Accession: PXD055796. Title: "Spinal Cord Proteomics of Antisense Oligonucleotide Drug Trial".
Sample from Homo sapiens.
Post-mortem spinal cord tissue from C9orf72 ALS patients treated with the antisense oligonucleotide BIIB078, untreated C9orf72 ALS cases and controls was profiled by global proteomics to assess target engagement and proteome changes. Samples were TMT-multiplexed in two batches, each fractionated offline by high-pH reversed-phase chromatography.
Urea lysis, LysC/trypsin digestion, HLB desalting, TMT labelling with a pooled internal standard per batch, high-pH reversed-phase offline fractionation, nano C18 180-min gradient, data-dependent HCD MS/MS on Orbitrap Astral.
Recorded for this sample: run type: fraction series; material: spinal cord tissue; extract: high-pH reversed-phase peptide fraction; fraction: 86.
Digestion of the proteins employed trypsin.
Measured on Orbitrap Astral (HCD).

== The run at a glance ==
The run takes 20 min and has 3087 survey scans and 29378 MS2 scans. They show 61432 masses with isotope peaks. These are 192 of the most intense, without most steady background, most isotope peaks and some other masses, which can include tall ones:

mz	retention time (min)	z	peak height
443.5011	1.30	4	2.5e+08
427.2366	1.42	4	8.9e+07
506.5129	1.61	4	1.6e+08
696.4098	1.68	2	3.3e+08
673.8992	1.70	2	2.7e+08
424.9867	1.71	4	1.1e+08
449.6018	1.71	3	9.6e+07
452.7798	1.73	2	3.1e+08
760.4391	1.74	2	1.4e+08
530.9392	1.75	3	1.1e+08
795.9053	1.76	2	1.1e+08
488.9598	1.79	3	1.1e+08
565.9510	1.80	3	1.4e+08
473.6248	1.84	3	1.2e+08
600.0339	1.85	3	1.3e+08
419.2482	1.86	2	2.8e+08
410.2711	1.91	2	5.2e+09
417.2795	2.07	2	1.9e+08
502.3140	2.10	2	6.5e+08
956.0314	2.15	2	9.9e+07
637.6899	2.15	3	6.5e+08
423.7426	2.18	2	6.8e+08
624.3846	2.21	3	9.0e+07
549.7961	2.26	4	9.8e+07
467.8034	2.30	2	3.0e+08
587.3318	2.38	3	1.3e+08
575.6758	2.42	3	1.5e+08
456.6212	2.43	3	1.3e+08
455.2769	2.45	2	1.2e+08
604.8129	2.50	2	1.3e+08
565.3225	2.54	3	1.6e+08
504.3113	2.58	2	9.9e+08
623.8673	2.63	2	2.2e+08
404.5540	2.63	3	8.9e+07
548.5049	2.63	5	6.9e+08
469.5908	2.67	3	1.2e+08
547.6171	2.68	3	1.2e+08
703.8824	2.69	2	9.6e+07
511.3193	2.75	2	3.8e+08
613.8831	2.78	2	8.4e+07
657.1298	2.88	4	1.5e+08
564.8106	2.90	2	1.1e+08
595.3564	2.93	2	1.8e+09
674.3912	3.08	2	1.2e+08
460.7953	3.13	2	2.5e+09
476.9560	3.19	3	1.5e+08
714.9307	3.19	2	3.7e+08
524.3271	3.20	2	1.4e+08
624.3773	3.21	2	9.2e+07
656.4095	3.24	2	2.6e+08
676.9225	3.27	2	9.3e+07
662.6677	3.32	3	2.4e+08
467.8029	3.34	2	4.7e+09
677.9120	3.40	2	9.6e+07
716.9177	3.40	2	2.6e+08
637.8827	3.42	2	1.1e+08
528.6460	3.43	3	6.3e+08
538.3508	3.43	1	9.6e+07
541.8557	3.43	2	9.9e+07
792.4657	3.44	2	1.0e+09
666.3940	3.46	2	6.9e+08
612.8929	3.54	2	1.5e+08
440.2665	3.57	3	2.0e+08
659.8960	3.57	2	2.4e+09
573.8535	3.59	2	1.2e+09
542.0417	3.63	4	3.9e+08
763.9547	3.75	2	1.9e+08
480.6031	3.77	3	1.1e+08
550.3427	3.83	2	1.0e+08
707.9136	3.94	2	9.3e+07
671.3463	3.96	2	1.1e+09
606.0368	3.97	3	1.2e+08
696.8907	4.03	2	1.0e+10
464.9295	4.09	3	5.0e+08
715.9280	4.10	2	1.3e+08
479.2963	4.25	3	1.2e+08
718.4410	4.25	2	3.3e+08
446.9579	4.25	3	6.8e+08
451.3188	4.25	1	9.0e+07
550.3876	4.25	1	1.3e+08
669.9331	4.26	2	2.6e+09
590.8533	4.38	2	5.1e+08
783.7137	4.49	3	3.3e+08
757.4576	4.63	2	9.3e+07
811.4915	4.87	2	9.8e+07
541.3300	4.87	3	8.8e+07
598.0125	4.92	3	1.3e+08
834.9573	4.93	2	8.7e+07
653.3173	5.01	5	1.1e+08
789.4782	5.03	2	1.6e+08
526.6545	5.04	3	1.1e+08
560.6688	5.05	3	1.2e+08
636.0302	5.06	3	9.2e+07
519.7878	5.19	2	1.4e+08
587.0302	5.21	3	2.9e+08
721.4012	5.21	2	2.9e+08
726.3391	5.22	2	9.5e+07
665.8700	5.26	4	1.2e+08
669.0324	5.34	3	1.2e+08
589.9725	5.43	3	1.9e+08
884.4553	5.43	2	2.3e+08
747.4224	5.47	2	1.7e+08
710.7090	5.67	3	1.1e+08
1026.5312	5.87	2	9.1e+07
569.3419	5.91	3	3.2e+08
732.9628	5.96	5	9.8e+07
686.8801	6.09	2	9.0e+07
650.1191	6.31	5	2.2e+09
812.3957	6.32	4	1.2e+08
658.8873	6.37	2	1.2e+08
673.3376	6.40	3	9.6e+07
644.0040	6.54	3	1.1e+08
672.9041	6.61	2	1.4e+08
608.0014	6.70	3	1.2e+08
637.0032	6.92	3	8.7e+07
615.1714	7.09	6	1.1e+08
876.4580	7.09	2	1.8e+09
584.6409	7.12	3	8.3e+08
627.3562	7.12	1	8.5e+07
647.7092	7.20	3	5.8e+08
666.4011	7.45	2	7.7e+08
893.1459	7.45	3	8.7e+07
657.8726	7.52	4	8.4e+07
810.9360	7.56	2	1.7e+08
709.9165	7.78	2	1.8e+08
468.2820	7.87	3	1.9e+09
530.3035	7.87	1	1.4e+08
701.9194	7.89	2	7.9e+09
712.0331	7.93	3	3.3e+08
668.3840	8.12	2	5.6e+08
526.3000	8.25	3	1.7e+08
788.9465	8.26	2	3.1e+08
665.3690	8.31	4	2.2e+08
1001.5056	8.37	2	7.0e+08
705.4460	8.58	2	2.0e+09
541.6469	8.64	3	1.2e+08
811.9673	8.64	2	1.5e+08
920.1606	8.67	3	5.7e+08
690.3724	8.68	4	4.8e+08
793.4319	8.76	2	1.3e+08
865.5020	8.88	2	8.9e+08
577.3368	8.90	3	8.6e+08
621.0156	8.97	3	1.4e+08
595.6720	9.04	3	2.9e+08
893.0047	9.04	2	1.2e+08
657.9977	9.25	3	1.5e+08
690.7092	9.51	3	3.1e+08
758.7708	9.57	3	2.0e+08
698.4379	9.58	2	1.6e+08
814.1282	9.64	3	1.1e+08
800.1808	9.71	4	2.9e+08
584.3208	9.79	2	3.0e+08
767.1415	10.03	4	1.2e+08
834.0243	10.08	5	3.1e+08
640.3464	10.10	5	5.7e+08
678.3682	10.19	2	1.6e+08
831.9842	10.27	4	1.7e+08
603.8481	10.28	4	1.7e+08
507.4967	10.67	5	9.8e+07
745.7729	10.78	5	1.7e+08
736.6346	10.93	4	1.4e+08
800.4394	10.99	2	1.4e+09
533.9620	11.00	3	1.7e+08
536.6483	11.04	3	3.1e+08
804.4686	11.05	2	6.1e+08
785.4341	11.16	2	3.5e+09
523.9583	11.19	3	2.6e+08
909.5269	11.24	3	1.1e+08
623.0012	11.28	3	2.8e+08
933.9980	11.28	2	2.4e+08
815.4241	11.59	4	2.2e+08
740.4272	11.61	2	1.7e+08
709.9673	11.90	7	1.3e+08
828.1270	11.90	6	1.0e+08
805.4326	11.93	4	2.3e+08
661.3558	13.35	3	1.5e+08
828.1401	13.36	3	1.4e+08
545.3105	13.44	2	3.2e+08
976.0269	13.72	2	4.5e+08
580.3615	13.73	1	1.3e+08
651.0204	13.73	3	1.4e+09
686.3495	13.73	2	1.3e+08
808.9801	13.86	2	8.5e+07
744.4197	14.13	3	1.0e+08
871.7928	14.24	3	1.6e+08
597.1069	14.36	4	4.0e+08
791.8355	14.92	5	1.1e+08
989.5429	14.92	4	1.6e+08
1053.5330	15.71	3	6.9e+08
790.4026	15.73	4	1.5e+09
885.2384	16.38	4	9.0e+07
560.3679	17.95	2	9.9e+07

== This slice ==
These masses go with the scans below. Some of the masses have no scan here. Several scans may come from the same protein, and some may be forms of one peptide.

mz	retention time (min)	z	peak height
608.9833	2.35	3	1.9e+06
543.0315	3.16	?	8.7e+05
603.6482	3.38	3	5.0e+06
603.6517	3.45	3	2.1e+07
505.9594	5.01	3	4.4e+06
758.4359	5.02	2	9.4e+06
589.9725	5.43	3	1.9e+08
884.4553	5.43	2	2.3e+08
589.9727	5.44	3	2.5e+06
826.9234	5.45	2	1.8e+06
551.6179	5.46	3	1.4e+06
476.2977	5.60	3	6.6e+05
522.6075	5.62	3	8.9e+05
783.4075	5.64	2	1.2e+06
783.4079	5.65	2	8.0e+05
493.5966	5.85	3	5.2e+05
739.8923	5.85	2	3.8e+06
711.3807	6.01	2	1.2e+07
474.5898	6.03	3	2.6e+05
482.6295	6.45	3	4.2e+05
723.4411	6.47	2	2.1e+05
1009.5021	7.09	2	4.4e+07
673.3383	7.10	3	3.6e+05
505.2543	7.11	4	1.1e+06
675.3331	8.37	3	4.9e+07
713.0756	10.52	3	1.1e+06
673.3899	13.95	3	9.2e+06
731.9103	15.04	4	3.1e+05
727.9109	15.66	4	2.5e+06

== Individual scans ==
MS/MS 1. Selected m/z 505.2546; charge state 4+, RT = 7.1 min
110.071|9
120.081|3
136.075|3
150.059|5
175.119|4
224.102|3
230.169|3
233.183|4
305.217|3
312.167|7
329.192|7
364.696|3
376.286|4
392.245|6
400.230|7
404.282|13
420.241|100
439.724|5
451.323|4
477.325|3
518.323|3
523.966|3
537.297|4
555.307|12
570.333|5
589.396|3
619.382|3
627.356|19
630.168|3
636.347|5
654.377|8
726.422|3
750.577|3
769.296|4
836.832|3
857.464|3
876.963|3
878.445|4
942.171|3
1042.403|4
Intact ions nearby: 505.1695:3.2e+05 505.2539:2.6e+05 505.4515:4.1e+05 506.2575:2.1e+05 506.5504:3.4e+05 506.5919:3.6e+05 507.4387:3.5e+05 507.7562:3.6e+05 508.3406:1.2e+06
Fragment matches: 175.119 y1; 329.192 y3; 400.230 y4; 570.333 y6; 627.356 y7; 726.422 y8; 857.464 y9; 392.245 b1; 555.307 b2; 654.377 b3; 312.167 y3-NH3; 537.297 b2-H2O; 136.075 imm. Y
Best hit: [TMTpro]-SYVSSGEM[Oxidation]MVGGLAPGR
Assignment confidence: 90%
Could also be: [TMTpro]-SYVSSGEMM[Oxidation]VGGLAPGR [5%]
From: Glial fibrillary acidic protein (GFAP, P14136)

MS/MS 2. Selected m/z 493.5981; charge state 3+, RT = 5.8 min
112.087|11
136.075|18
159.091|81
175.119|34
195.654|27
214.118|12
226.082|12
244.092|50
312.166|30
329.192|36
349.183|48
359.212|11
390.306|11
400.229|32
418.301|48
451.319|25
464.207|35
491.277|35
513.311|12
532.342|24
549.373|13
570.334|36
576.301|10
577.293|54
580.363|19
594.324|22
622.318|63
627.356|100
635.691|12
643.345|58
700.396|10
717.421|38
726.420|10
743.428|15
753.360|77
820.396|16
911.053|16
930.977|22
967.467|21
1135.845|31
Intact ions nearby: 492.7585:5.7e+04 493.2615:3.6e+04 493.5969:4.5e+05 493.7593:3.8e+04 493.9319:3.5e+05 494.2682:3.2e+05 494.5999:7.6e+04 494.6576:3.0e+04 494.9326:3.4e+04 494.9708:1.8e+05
Compared with scan 1, the neutral mass is about 539.22 Da lighter. Recurring here: scan 1's y1, y3, y4, y6, y7 and y8.
Fragment matches: 175.119 y1; 329.192 y3; 400.229 y4; 513.311 y5; 570.334 y6; 627.356 y7; 726.420 y8; 491.277 b2; 622.318 b3; 753.360 b4; 312.166 y3-NH3; 594.324 a3; 214.118 int(VGG); 112.087 imm. R-NH3
Best hit: [TMTpro]-GEMMVGGLAPGR
Assignment confidence: 99%
From: Glial fibrillary acidic protein (GFAP, P14136)

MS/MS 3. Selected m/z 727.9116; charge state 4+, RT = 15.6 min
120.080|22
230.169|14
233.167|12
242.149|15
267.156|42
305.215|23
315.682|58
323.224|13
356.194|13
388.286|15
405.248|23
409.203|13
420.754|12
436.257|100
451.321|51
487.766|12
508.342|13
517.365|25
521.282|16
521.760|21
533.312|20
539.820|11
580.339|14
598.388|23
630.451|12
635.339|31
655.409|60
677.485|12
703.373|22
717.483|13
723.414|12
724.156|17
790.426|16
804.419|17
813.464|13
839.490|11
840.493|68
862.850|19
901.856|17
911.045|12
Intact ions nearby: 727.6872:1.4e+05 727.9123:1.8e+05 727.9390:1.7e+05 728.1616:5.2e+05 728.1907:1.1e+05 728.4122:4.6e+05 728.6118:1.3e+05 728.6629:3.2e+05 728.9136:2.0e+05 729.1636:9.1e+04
Fragment matches: 451.321 y1; 598.388 y2; 655.409 y3; 436.257 b1; 533.312 b2; 840.493 b5; 723.414 precursor-H2O++++; 242.149 int(LAG); 405.248 int(PPPL); 120.080 imm. F; 305.215 intact tag
Best hit: [TMTpro]-MPPPLPTRVDFSLAGALN[Deamidated]AGFK[TMTpro]
Assignment confidence: 20%
Could also be: [TMTpro]-MPPPLPTR[Deamidated]VDFSLAGALNAGFK[TMTpro] [15%]
From: Glial fibrillary acidic protein (GFAP, P14136), if the peptide is right

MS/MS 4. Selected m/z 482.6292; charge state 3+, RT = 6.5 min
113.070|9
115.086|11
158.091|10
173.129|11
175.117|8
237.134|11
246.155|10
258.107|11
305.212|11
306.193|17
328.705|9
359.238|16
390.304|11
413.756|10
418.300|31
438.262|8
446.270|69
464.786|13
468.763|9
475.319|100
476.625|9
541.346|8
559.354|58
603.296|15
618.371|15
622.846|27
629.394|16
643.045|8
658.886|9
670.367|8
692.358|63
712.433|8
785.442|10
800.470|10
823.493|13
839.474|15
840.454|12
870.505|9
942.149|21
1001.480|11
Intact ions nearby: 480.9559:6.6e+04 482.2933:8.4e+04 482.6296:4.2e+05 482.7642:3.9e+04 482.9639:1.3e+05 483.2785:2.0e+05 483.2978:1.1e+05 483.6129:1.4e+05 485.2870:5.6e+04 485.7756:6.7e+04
Fragment matches: 175.117 y1; 246.155 y2; 359.238 y3; 446.270 y4; 559.354 y5; 418.300 b1; 475.319 b2; 629.394 b4; 158.091 y1-NH3; 541.346 y5-H2O; 712.433 b5-H2O; 870.505 b6-NH3; 390.304 a1; 476.625 precursor-H2O+++; 305.212 intact tag
Best hit: [TMTpro]-LGPGTR[Deamidated]LSLAR
Assignment confidence: 90%
From: Glial fibrillary acidic protein (GFAP, P14136)

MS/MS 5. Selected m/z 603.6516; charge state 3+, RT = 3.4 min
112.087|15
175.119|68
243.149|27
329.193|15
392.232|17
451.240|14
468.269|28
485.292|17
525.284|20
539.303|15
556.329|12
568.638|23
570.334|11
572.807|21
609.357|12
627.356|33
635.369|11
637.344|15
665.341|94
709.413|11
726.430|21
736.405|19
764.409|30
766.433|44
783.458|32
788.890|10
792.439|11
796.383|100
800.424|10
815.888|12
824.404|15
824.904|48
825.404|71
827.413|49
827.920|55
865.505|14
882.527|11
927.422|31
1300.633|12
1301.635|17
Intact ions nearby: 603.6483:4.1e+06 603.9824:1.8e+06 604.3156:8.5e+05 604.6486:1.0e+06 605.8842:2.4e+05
Fragment matches: 175.119 y1; 485.292 y4; 243.149 y4++; 556.329 y5; 726.430 y7; 783.458 y8; 392.232 y8++; 882.527 y9; 572.807 y11++; 665.341 b4; 796.383 b5; 927.422 b6; 468.269 y4-NH3; 539.303 y5-NH3; 709.413 y7-NH3; 766.433 y8-NH3; 865.505 y9-NH3; 637.344 a4; 112.087 imm. R-NH3
Best hit: [TMTpro]-SSGEMMVGGLAPGRR
Assignment confidence: 99%
From: Glial fibrillary acidic protein (GFAP, P14136)

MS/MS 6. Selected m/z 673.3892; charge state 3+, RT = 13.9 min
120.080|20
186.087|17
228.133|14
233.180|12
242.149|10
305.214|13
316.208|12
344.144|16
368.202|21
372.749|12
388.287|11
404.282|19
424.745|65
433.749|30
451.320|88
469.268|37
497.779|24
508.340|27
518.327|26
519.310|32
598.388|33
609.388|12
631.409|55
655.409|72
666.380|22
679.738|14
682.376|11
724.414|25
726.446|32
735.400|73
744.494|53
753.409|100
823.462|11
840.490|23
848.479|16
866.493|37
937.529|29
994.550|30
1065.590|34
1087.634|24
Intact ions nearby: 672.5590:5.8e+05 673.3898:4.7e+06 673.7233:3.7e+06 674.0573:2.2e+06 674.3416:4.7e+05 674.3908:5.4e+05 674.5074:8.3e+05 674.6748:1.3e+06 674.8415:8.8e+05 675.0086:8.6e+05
Fragment matches: 451.320 y1; 598.388 y2; 655.409 y3; 726.446 y4; 840.490 y5; 404.282 b1; 519.310 b2; 666.380 b3; 753.409 b4; 866.493 b5; 937.529 b6; 994.550 b7; 1065.590 b8; 823.462 y5-NH3; 735.400 b4-H2O; 848.479 b5-H2O; 186.087 int(NA); 228.133 int(LN); 242.149 int(LAG); 120.080 imm. F; 305.214 intact tag
Best hit: [TMTpro]-VDFSLAGALNAGFK[TMTpro]
Assignment confidence: 99%
From: Glial fibrillary acidic protein (GFAP, P14136)

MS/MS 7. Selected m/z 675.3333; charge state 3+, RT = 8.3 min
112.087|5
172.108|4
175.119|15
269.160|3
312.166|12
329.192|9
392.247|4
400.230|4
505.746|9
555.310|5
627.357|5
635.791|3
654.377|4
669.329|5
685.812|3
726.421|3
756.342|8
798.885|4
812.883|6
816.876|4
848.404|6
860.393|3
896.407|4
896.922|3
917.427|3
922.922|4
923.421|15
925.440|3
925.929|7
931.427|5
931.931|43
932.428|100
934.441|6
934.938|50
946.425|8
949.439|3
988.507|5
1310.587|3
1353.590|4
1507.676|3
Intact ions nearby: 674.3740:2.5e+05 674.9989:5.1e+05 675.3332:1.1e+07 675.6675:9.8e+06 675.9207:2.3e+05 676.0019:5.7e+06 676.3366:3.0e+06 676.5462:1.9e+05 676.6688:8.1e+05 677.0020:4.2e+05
Compared with scan 1, the neutral mass is about 5.99 Da heavier. Shared peaks include scan 1's b1, b2, b3, y1, y3, y4, y7 and y8.
Fragment matches: 175.119 y1; 329.192 y3; 400.230 y4; 627.357 y7; 726.421 y8; 988.507 y10; 685.812 y14++; 816.876 y16++; 392.247 b1; 555.310 b2; 654.377 b3; 312.166 y3-NH3; 1353.590 y14-NH3; 669.329 precursor-H2O+++; 112.087 imm. R-NH3
Best hit: [TMTpro]-SYVSSGEMMVGGLAPGR, carrying a sodium ion in place of a proton (+21.982 Da) at an undetermined site
Assignment confidence: 90%
From: Glial fibrillary acidic protein (GFAP, P14136)

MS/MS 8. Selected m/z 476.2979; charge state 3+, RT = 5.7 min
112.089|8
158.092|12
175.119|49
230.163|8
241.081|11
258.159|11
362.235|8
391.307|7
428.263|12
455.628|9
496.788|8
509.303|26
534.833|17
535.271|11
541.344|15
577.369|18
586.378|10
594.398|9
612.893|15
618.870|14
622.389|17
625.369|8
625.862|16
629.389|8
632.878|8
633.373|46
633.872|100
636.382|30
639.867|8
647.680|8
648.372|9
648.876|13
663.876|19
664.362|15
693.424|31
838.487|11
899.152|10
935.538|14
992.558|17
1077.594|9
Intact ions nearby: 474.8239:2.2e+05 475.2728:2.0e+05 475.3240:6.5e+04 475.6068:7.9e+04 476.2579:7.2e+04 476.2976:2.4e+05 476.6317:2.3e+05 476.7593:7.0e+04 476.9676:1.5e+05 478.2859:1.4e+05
Fragment matches: 175.119 y1; 428.263 y4; 541.344 y5; 629.389 b4; 534.833 b8++; 158.092 y1-NH3; 838.487 y8-NH3; 935.538 y9-NH3; 992.558 y10-NH3; 496.788 y10-NH3++
Best hit: [TMTpro]-LGPGTRLS[Dehydrated]LAR
Assignment confidence: 80%
From: Glial fibrillary acidic protein (GFAP, P14136), if the peptide is right

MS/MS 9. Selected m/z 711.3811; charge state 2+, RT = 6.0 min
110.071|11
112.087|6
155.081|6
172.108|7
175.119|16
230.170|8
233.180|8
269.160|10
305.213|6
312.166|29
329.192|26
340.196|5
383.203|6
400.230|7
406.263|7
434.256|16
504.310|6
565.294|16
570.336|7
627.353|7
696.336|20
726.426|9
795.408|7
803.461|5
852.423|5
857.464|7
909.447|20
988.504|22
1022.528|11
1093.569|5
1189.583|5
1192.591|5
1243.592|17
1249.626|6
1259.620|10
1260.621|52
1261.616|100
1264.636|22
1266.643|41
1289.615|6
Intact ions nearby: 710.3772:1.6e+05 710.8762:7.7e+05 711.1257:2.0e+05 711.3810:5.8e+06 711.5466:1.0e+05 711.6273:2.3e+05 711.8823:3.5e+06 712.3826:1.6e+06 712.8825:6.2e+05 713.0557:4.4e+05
Relative to scan 2, the neutral mass is about 57.02 Da lighter. The peaks in common include scan 2's y1, y3, y4, y6, y7 and y8. Shifted by that mass: scan 2's b2 to 434.256 (b1 here), b3 to 565.294 (b2 here), b4 to 696.336 (b3 here).
Fragment matches: 175.119 y1; 329.192 y3; 400.230 y4; 570.336 y6; 627.353 y7; 726.426 y8; 857.464 y9; 988.504 y10; 434.256 b1; 565.294 b2; 696.336 b3; 795.408 b4; 852.423 b5; 909.447 b6; 1022.528 b7; 1093.569 b8; 312.166 y3-NH3; 383.203 y4-NH3; 406.263 a1; 155.081 int(PG); 112.087 imm. R-NH3; 305.213 intact tag
Best hit: [TMTpro]-EMMVGGLAPGR
Assignment confidence: 99%
From: Glial fibrillary acidic protein (GFAP, P14136)

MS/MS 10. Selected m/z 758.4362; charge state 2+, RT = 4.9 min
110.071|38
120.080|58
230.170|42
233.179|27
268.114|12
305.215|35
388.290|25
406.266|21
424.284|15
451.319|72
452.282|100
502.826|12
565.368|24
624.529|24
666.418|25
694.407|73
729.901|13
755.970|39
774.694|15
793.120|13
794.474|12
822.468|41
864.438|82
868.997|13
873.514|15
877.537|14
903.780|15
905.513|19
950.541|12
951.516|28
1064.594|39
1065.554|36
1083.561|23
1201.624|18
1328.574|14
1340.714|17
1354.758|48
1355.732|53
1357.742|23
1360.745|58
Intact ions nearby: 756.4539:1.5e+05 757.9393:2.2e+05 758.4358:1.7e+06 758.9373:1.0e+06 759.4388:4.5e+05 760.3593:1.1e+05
Fragment matches: 451.319 y1; 951.516 y5; 1064.594 y6; 452.282 b1; 565.368 b2; 694.407 b3; 822.468 b4; 1065.554 b6; 424.284 a1; 666.418 a3; 794.474 a4; 120.080 imm. F; 305.215 intact tag
Best hit: [TMTpro]-FLEQQN[Deamidated]K[TMTpro]
Assignment confidence: 90%
Could also be: [TMTpro]-FIENQEK[TMTpro] [10%]
From: Glial fibrillary acidic protein (GFAP, P14136) (or a close relative)

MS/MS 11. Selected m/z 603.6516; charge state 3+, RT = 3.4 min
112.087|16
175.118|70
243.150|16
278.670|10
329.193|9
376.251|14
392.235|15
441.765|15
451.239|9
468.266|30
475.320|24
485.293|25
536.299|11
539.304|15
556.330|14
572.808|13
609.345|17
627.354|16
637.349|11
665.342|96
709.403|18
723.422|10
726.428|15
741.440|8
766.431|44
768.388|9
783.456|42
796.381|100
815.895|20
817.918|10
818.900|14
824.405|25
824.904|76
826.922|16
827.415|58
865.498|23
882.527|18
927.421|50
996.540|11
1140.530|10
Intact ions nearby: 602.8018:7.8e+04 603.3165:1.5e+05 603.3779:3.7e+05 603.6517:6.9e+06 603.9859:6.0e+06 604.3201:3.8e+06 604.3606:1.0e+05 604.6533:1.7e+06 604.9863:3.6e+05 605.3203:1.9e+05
The same precursor as scan 5 and at about the same time. The peaks in common include scan 5's y4, y4++, y5, y7, y8, y8++, y9 and y11++.
Fragment matches: 175.118 y1; 485.293 y4; 243.150 y4++; 556.330 y5; 278.670 y5++; 726.428 y7; 783.456 y8; 392.235 y8++; 882.527 y9; 441.765 y9++; 572.808 y11++; 536.299 b3; 665.342 b4; 796.381 b5; 927.421 b6; 1140.530 b9; 817.918 b14++; 468.266 y4-NH3; 539.304 y5-NH3; 709.403 y7-NH3; 766.431 y8-NH3; 865.498 y9-NH3; 996.540 y10-NH3; 637.349 a4; 768.388 a5; 112.087 imm. R-NH3
Best hit: [TMTpro]-SSGEMMVGGLAPGRR
Assignment confidence: 99%
From: Glial fibrillary acidic protein (GFAP, P14136)

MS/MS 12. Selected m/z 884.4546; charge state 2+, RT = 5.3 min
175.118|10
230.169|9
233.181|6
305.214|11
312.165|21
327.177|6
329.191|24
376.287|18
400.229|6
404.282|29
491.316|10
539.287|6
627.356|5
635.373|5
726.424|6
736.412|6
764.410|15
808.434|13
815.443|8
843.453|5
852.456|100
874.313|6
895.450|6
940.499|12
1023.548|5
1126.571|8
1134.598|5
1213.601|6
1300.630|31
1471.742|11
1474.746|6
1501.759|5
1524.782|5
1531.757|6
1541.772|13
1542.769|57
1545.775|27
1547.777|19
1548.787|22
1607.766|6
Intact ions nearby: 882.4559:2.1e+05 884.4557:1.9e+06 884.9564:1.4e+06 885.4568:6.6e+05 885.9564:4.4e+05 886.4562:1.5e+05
Against scan 1, the neutral mass is about 250.09 Da lighter. Shared peaks include that scan's y1, y3, y4, y7 and y8. Moved by the same mass: scan 1's b3 to 404.282 (b1 here).
Fragment matches: 175.118 y1; 329.191 y3; 400.229 y4; 627.356 y7; 726.424 y8; 404.282 b1; 491.316 b2; 635.373 b4; 764.410 b5; 895.450 b6; 312.165 y3-NH3; 940.499 y10-CH4SO; 1126.571 y12-CH4SO; 1213.601 y13-CH4SO; 1300.630 y14-CH4SO; 376.287 a1; 736.412 a5; 852.456 precursor-CH4SO++; 305.214 intact tag
Best hit: [TMTpro]-VSSGEMM[Oxidation]VGGLAPGR
Assignment confidence: 95%
From: Glial fibrillary acidic protein (GFAP, P14136)

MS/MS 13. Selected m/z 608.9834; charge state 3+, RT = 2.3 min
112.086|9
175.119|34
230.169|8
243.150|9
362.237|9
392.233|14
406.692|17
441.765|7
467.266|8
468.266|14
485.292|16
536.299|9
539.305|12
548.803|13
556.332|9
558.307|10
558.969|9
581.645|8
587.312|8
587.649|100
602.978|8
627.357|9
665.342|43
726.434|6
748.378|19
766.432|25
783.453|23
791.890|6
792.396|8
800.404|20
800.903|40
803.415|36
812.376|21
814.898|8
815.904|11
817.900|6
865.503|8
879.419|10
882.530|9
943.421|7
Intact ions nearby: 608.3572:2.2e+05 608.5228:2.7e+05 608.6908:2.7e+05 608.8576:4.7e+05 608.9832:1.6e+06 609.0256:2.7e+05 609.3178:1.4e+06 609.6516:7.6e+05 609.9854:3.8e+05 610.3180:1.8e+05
Relative to scan 5, this peptide measures about 16.00 Da heavier. The peaks in common include scan 5's y1, y4, y4++, y5, y7, y8, y8++ and y9. Shifted by that mass: scan 5's b5 to 812.376, b6 to 943.421.
Fragment matches: 175.119 y1; 485.292 y4; 243.150 y4++; 556.332 y5; 726.434 y7; 783.453 y8; 392.233 y8++; 882.530 y9; 441.765 y9++; 536.299 b3; 665.342 b4; 812.376 b5; 943.421 b6; 468.266 y4-NH3; 539.305 y5-NH3; 766.432 y8-NH3; 865.503 y9-NH3; 748.378 b5-CH4SO; 879.419 b6-CH4SO; 587.649 precursor-CH4SO+++; 602.978 precursor-H2O+++; 112.086 imm. R-NH3
Best hit: [TMTpro]-SSGEM[Oxidation]MVGGLAPGRR
Assignment confidence: 99%
From: Glial fibrillary acidic protein (GFAP, P14136)

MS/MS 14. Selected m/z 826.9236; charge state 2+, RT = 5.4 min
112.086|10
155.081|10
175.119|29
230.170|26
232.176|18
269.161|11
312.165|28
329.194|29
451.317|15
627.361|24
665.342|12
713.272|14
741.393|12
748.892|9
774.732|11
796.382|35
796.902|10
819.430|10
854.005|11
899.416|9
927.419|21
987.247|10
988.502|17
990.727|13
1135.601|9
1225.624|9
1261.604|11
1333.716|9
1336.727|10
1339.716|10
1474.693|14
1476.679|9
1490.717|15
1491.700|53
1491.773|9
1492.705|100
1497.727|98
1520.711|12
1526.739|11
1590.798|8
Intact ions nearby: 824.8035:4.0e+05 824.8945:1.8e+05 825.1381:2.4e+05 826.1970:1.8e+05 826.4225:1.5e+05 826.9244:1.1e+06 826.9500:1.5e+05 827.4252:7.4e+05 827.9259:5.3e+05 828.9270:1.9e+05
Compared with scan 5, the neutral mass is about 156.10 Da lighter. The peaks in common include scan 5's b4, b5, b6 and y1. Moved by the same mass: that scan's y4 to 329.194 (y3 here), y8 to 627.361 (y7 here).
Fragment matches: 175.119 y1; 329.194 y3; 627.361 y7; 988.502 y10; 1261.604 y13; 665.342 b4; 796.382 b5; 927.419 b6; 312.165 y3-NH3; 112.086 imm. R-NH3
Best hit: [TMTpro]-SSGEMMVGGLAPGR
Assignment confidence: 99%
From: Glial fibrillary acidic protein (GFAP, P14136)

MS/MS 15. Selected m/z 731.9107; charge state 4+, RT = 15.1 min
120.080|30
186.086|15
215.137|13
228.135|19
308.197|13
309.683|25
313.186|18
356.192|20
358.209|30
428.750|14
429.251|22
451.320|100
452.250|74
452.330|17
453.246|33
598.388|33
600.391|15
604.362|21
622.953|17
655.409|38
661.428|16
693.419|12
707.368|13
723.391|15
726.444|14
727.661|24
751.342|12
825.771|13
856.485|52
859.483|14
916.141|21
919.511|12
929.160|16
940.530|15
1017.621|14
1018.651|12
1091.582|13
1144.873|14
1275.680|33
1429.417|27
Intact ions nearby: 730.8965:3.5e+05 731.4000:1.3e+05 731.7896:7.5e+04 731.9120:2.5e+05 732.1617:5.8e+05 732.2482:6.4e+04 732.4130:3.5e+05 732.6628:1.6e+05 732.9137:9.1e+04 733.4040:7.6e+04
Relative to scan 6, this peptide measures about 906.47 Da heavier. The peaks in common include scan 6's y1, y2, y3 and y4.
Fragment matches: 451.320 y1; 598.388 y2; 655.409 y3; 726.444 y4; 452.250 b1; 856.485 b5; 1091.582 b18-NH3++; 727.661 precursor-NH3++++; 308.197 int(PPL); 313.186 int(LAGA); 120.080 imm. F
Best hit: [TMTpro]-M[Oxidation]PPPLPTRVDFSLAGALN[Deamidated]AGFK[TMTpro]
Assignment confidence: 80%
Could also be: [TMTpro]-M[Oxidation]PPPLPTRVDFSLAGALNAGFK[TMTpro] picked at isotope +1 [10%]
From: Glial fibrillary acidic protein (GFAP, P14136)

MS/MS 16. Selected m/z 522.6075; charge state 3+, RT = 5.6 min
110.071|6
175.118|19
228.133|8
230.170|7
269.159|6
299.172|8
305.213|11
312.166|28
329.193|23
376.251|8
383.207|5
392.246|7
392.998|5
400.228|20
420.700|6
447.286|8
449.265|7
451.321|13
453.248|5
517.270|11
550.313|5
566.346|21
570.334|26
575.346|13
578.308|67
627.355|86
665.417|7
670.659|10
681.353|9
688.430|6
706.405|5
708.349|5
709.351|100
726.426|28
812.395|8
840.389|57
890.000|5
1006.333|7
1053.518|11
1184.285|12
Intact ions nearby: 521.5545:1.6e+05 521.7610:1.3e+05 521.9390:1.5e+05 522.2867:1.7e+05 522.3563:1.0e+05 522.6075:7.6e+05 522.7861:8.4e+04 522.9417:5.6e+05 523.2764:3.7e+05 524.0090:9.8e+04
Against scan 2, the neutral mass is about 87.03 Da heavier. Shared peaks include that scan's y1, y3, y4, y6, y7 and y8. Moved by the same mass: scan 2's b2 to 578.308 (b3 here), b3 to 709.351 (b4 here), b4 to 840.389 (b5 here).
Fragment matches: 175.118 y1; 329.193 y3; 400.228 y4; 570.334 y6; 627.355 y7; 726.426 y8; 392.246 b1; 449.265 b2; 578.308 b3; 709.351 b4; 840.389 b5; 312.166 y3-NH3; 383.207 y4-NH3; 550.313 a3; 681.353 a4; 812.395 a5; 228.133 int(GGL); 299.172 int(GGLA); 305.213 intact tag
Best hit: [TMTpro]-SGEMMVGGLAPGR
Assignment confidence: 99%
From: Glial fibrillary acidic protein (GFAP, P14136)

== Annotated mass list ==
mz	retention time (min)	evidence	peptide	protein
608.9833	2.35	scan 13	[TMTpro]-SSGEM[Oxidation]MVGGLAPGRR	GFAP
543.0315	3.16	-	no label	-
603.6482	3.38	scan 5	[TMTpro]-SSGEMMVGGLAPGRR	GFAP
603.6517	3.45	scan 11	[TMTpro]-SSGEMMVGGLAPGRR	GFAP
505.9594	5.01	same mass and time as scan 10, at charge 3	[TMTpro]-FLEQQN[Deamidated]K[TMTpro] (modification uncertain)	GFAP (or a close relative)
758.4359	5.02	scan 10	[TMTpro]-FLEQQN[Deamidated]K[TMTpro] (modification uncertain)	GFAP (or a close relative)
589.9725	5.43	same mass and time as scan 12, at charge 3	[TMTpro]-VSSGEMM[Oxidation]VGGLAPGR	GFAP
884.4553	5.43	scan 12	[TMTpro]-VSSGEMM[Oxidation]VGGLAPGR	GFAP
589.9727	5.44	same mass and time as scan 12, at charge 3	[TMTpro]-VSSGEMM[Oxidation]VGGLAPGR	GFAP
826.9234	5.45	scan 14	[TMTpro]-SSGEMMVGGLAPGR	GFAP
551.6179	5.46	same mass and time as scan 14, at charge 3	[TMTpro]-SSGEMMVGGLAPGR	GFAP
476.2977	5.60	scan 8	[TMTpro]-LGPGTRLS[Dehydrated]LAR (uncertain)	GFAP, if the peptide is right
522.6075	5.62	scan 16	[TMTpro]-SGEMMVGGLAPGR	GFAP
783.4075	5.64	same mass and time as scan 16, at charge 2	[TMTpro]-SGEMMVGGLAPGR	GFAP
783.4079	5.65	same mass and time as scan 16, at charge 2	[TMTpro]-SGEMMVGGLAPGR	GFAP
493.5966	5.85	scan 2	[TMTpro]-GEMMVGGLAPGR	GFAP
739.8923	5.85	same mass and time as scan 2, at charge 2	[TMTpro]-GEMMVGGLAPGR	GFAP
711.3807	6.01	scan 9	[TMTpro]-EMMVGGLAPGR	GFAP
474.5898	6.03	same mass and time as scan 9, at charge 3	[TMTpro]-EMMVGGLAPGR	GFAP
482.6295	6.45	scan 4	[TMTpro]-LGPGTR[Deamidated]LSLAR	GFAP
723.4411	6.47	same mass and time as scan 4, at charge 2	[TMTpro]-LGPGTR[Deamidated]LSLAR	GFAP
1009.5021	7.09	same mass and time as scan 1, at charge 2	[TMTpro]-SYVSSGEM[Oxidation]MVGGLAPGR (site uncertain)	GFAP
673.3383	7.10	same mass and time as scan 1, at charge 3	[TMTpro]-SYVSSGEM[Oxidation]MVGGLAPGR (site uncertain)	GFAP
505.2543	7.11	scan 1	[TMTpro]-SYVSSGEM[Oxidation]MVGGLAPGR (site uncertain)	GFAP
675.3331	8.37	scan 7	[TMTpro]-SYVSSGEMMVGGLAPGR and a sodium ion in place of a proton (+21.982 Da), position not fixed by the fragments	GFAP
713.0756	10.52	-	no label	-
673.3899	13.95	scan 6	[TMTpro]-VDFSLAGALNAGFK[TMTpro]	GFAP
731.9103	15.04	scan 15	[TMTpro]-M[Oxidation]PPPLPTRVDFSLAGALN[Deamidated]AGFK[TMTpro] (uncertain)	GFAP
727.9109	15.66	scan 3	[TMTpro]-MPPPLPTRVDFSLAGALN[Deamidated]AGFK[TMTpro] (only a guess)	GFAP, if the peptide is right

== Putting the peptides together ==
- Scans 1, 2, 4, 5, 6, 7, 9, 10, 11, 12, 13, 14, 15 and 16: 11 peptides of Glial fibrillary acidic protein (GFAP, P14136). These scans cover residues 13-63 and 89-95 of its 432 residues. 1 of the peptides could also come from a close relative. Scans 3 and 8 may belong here too.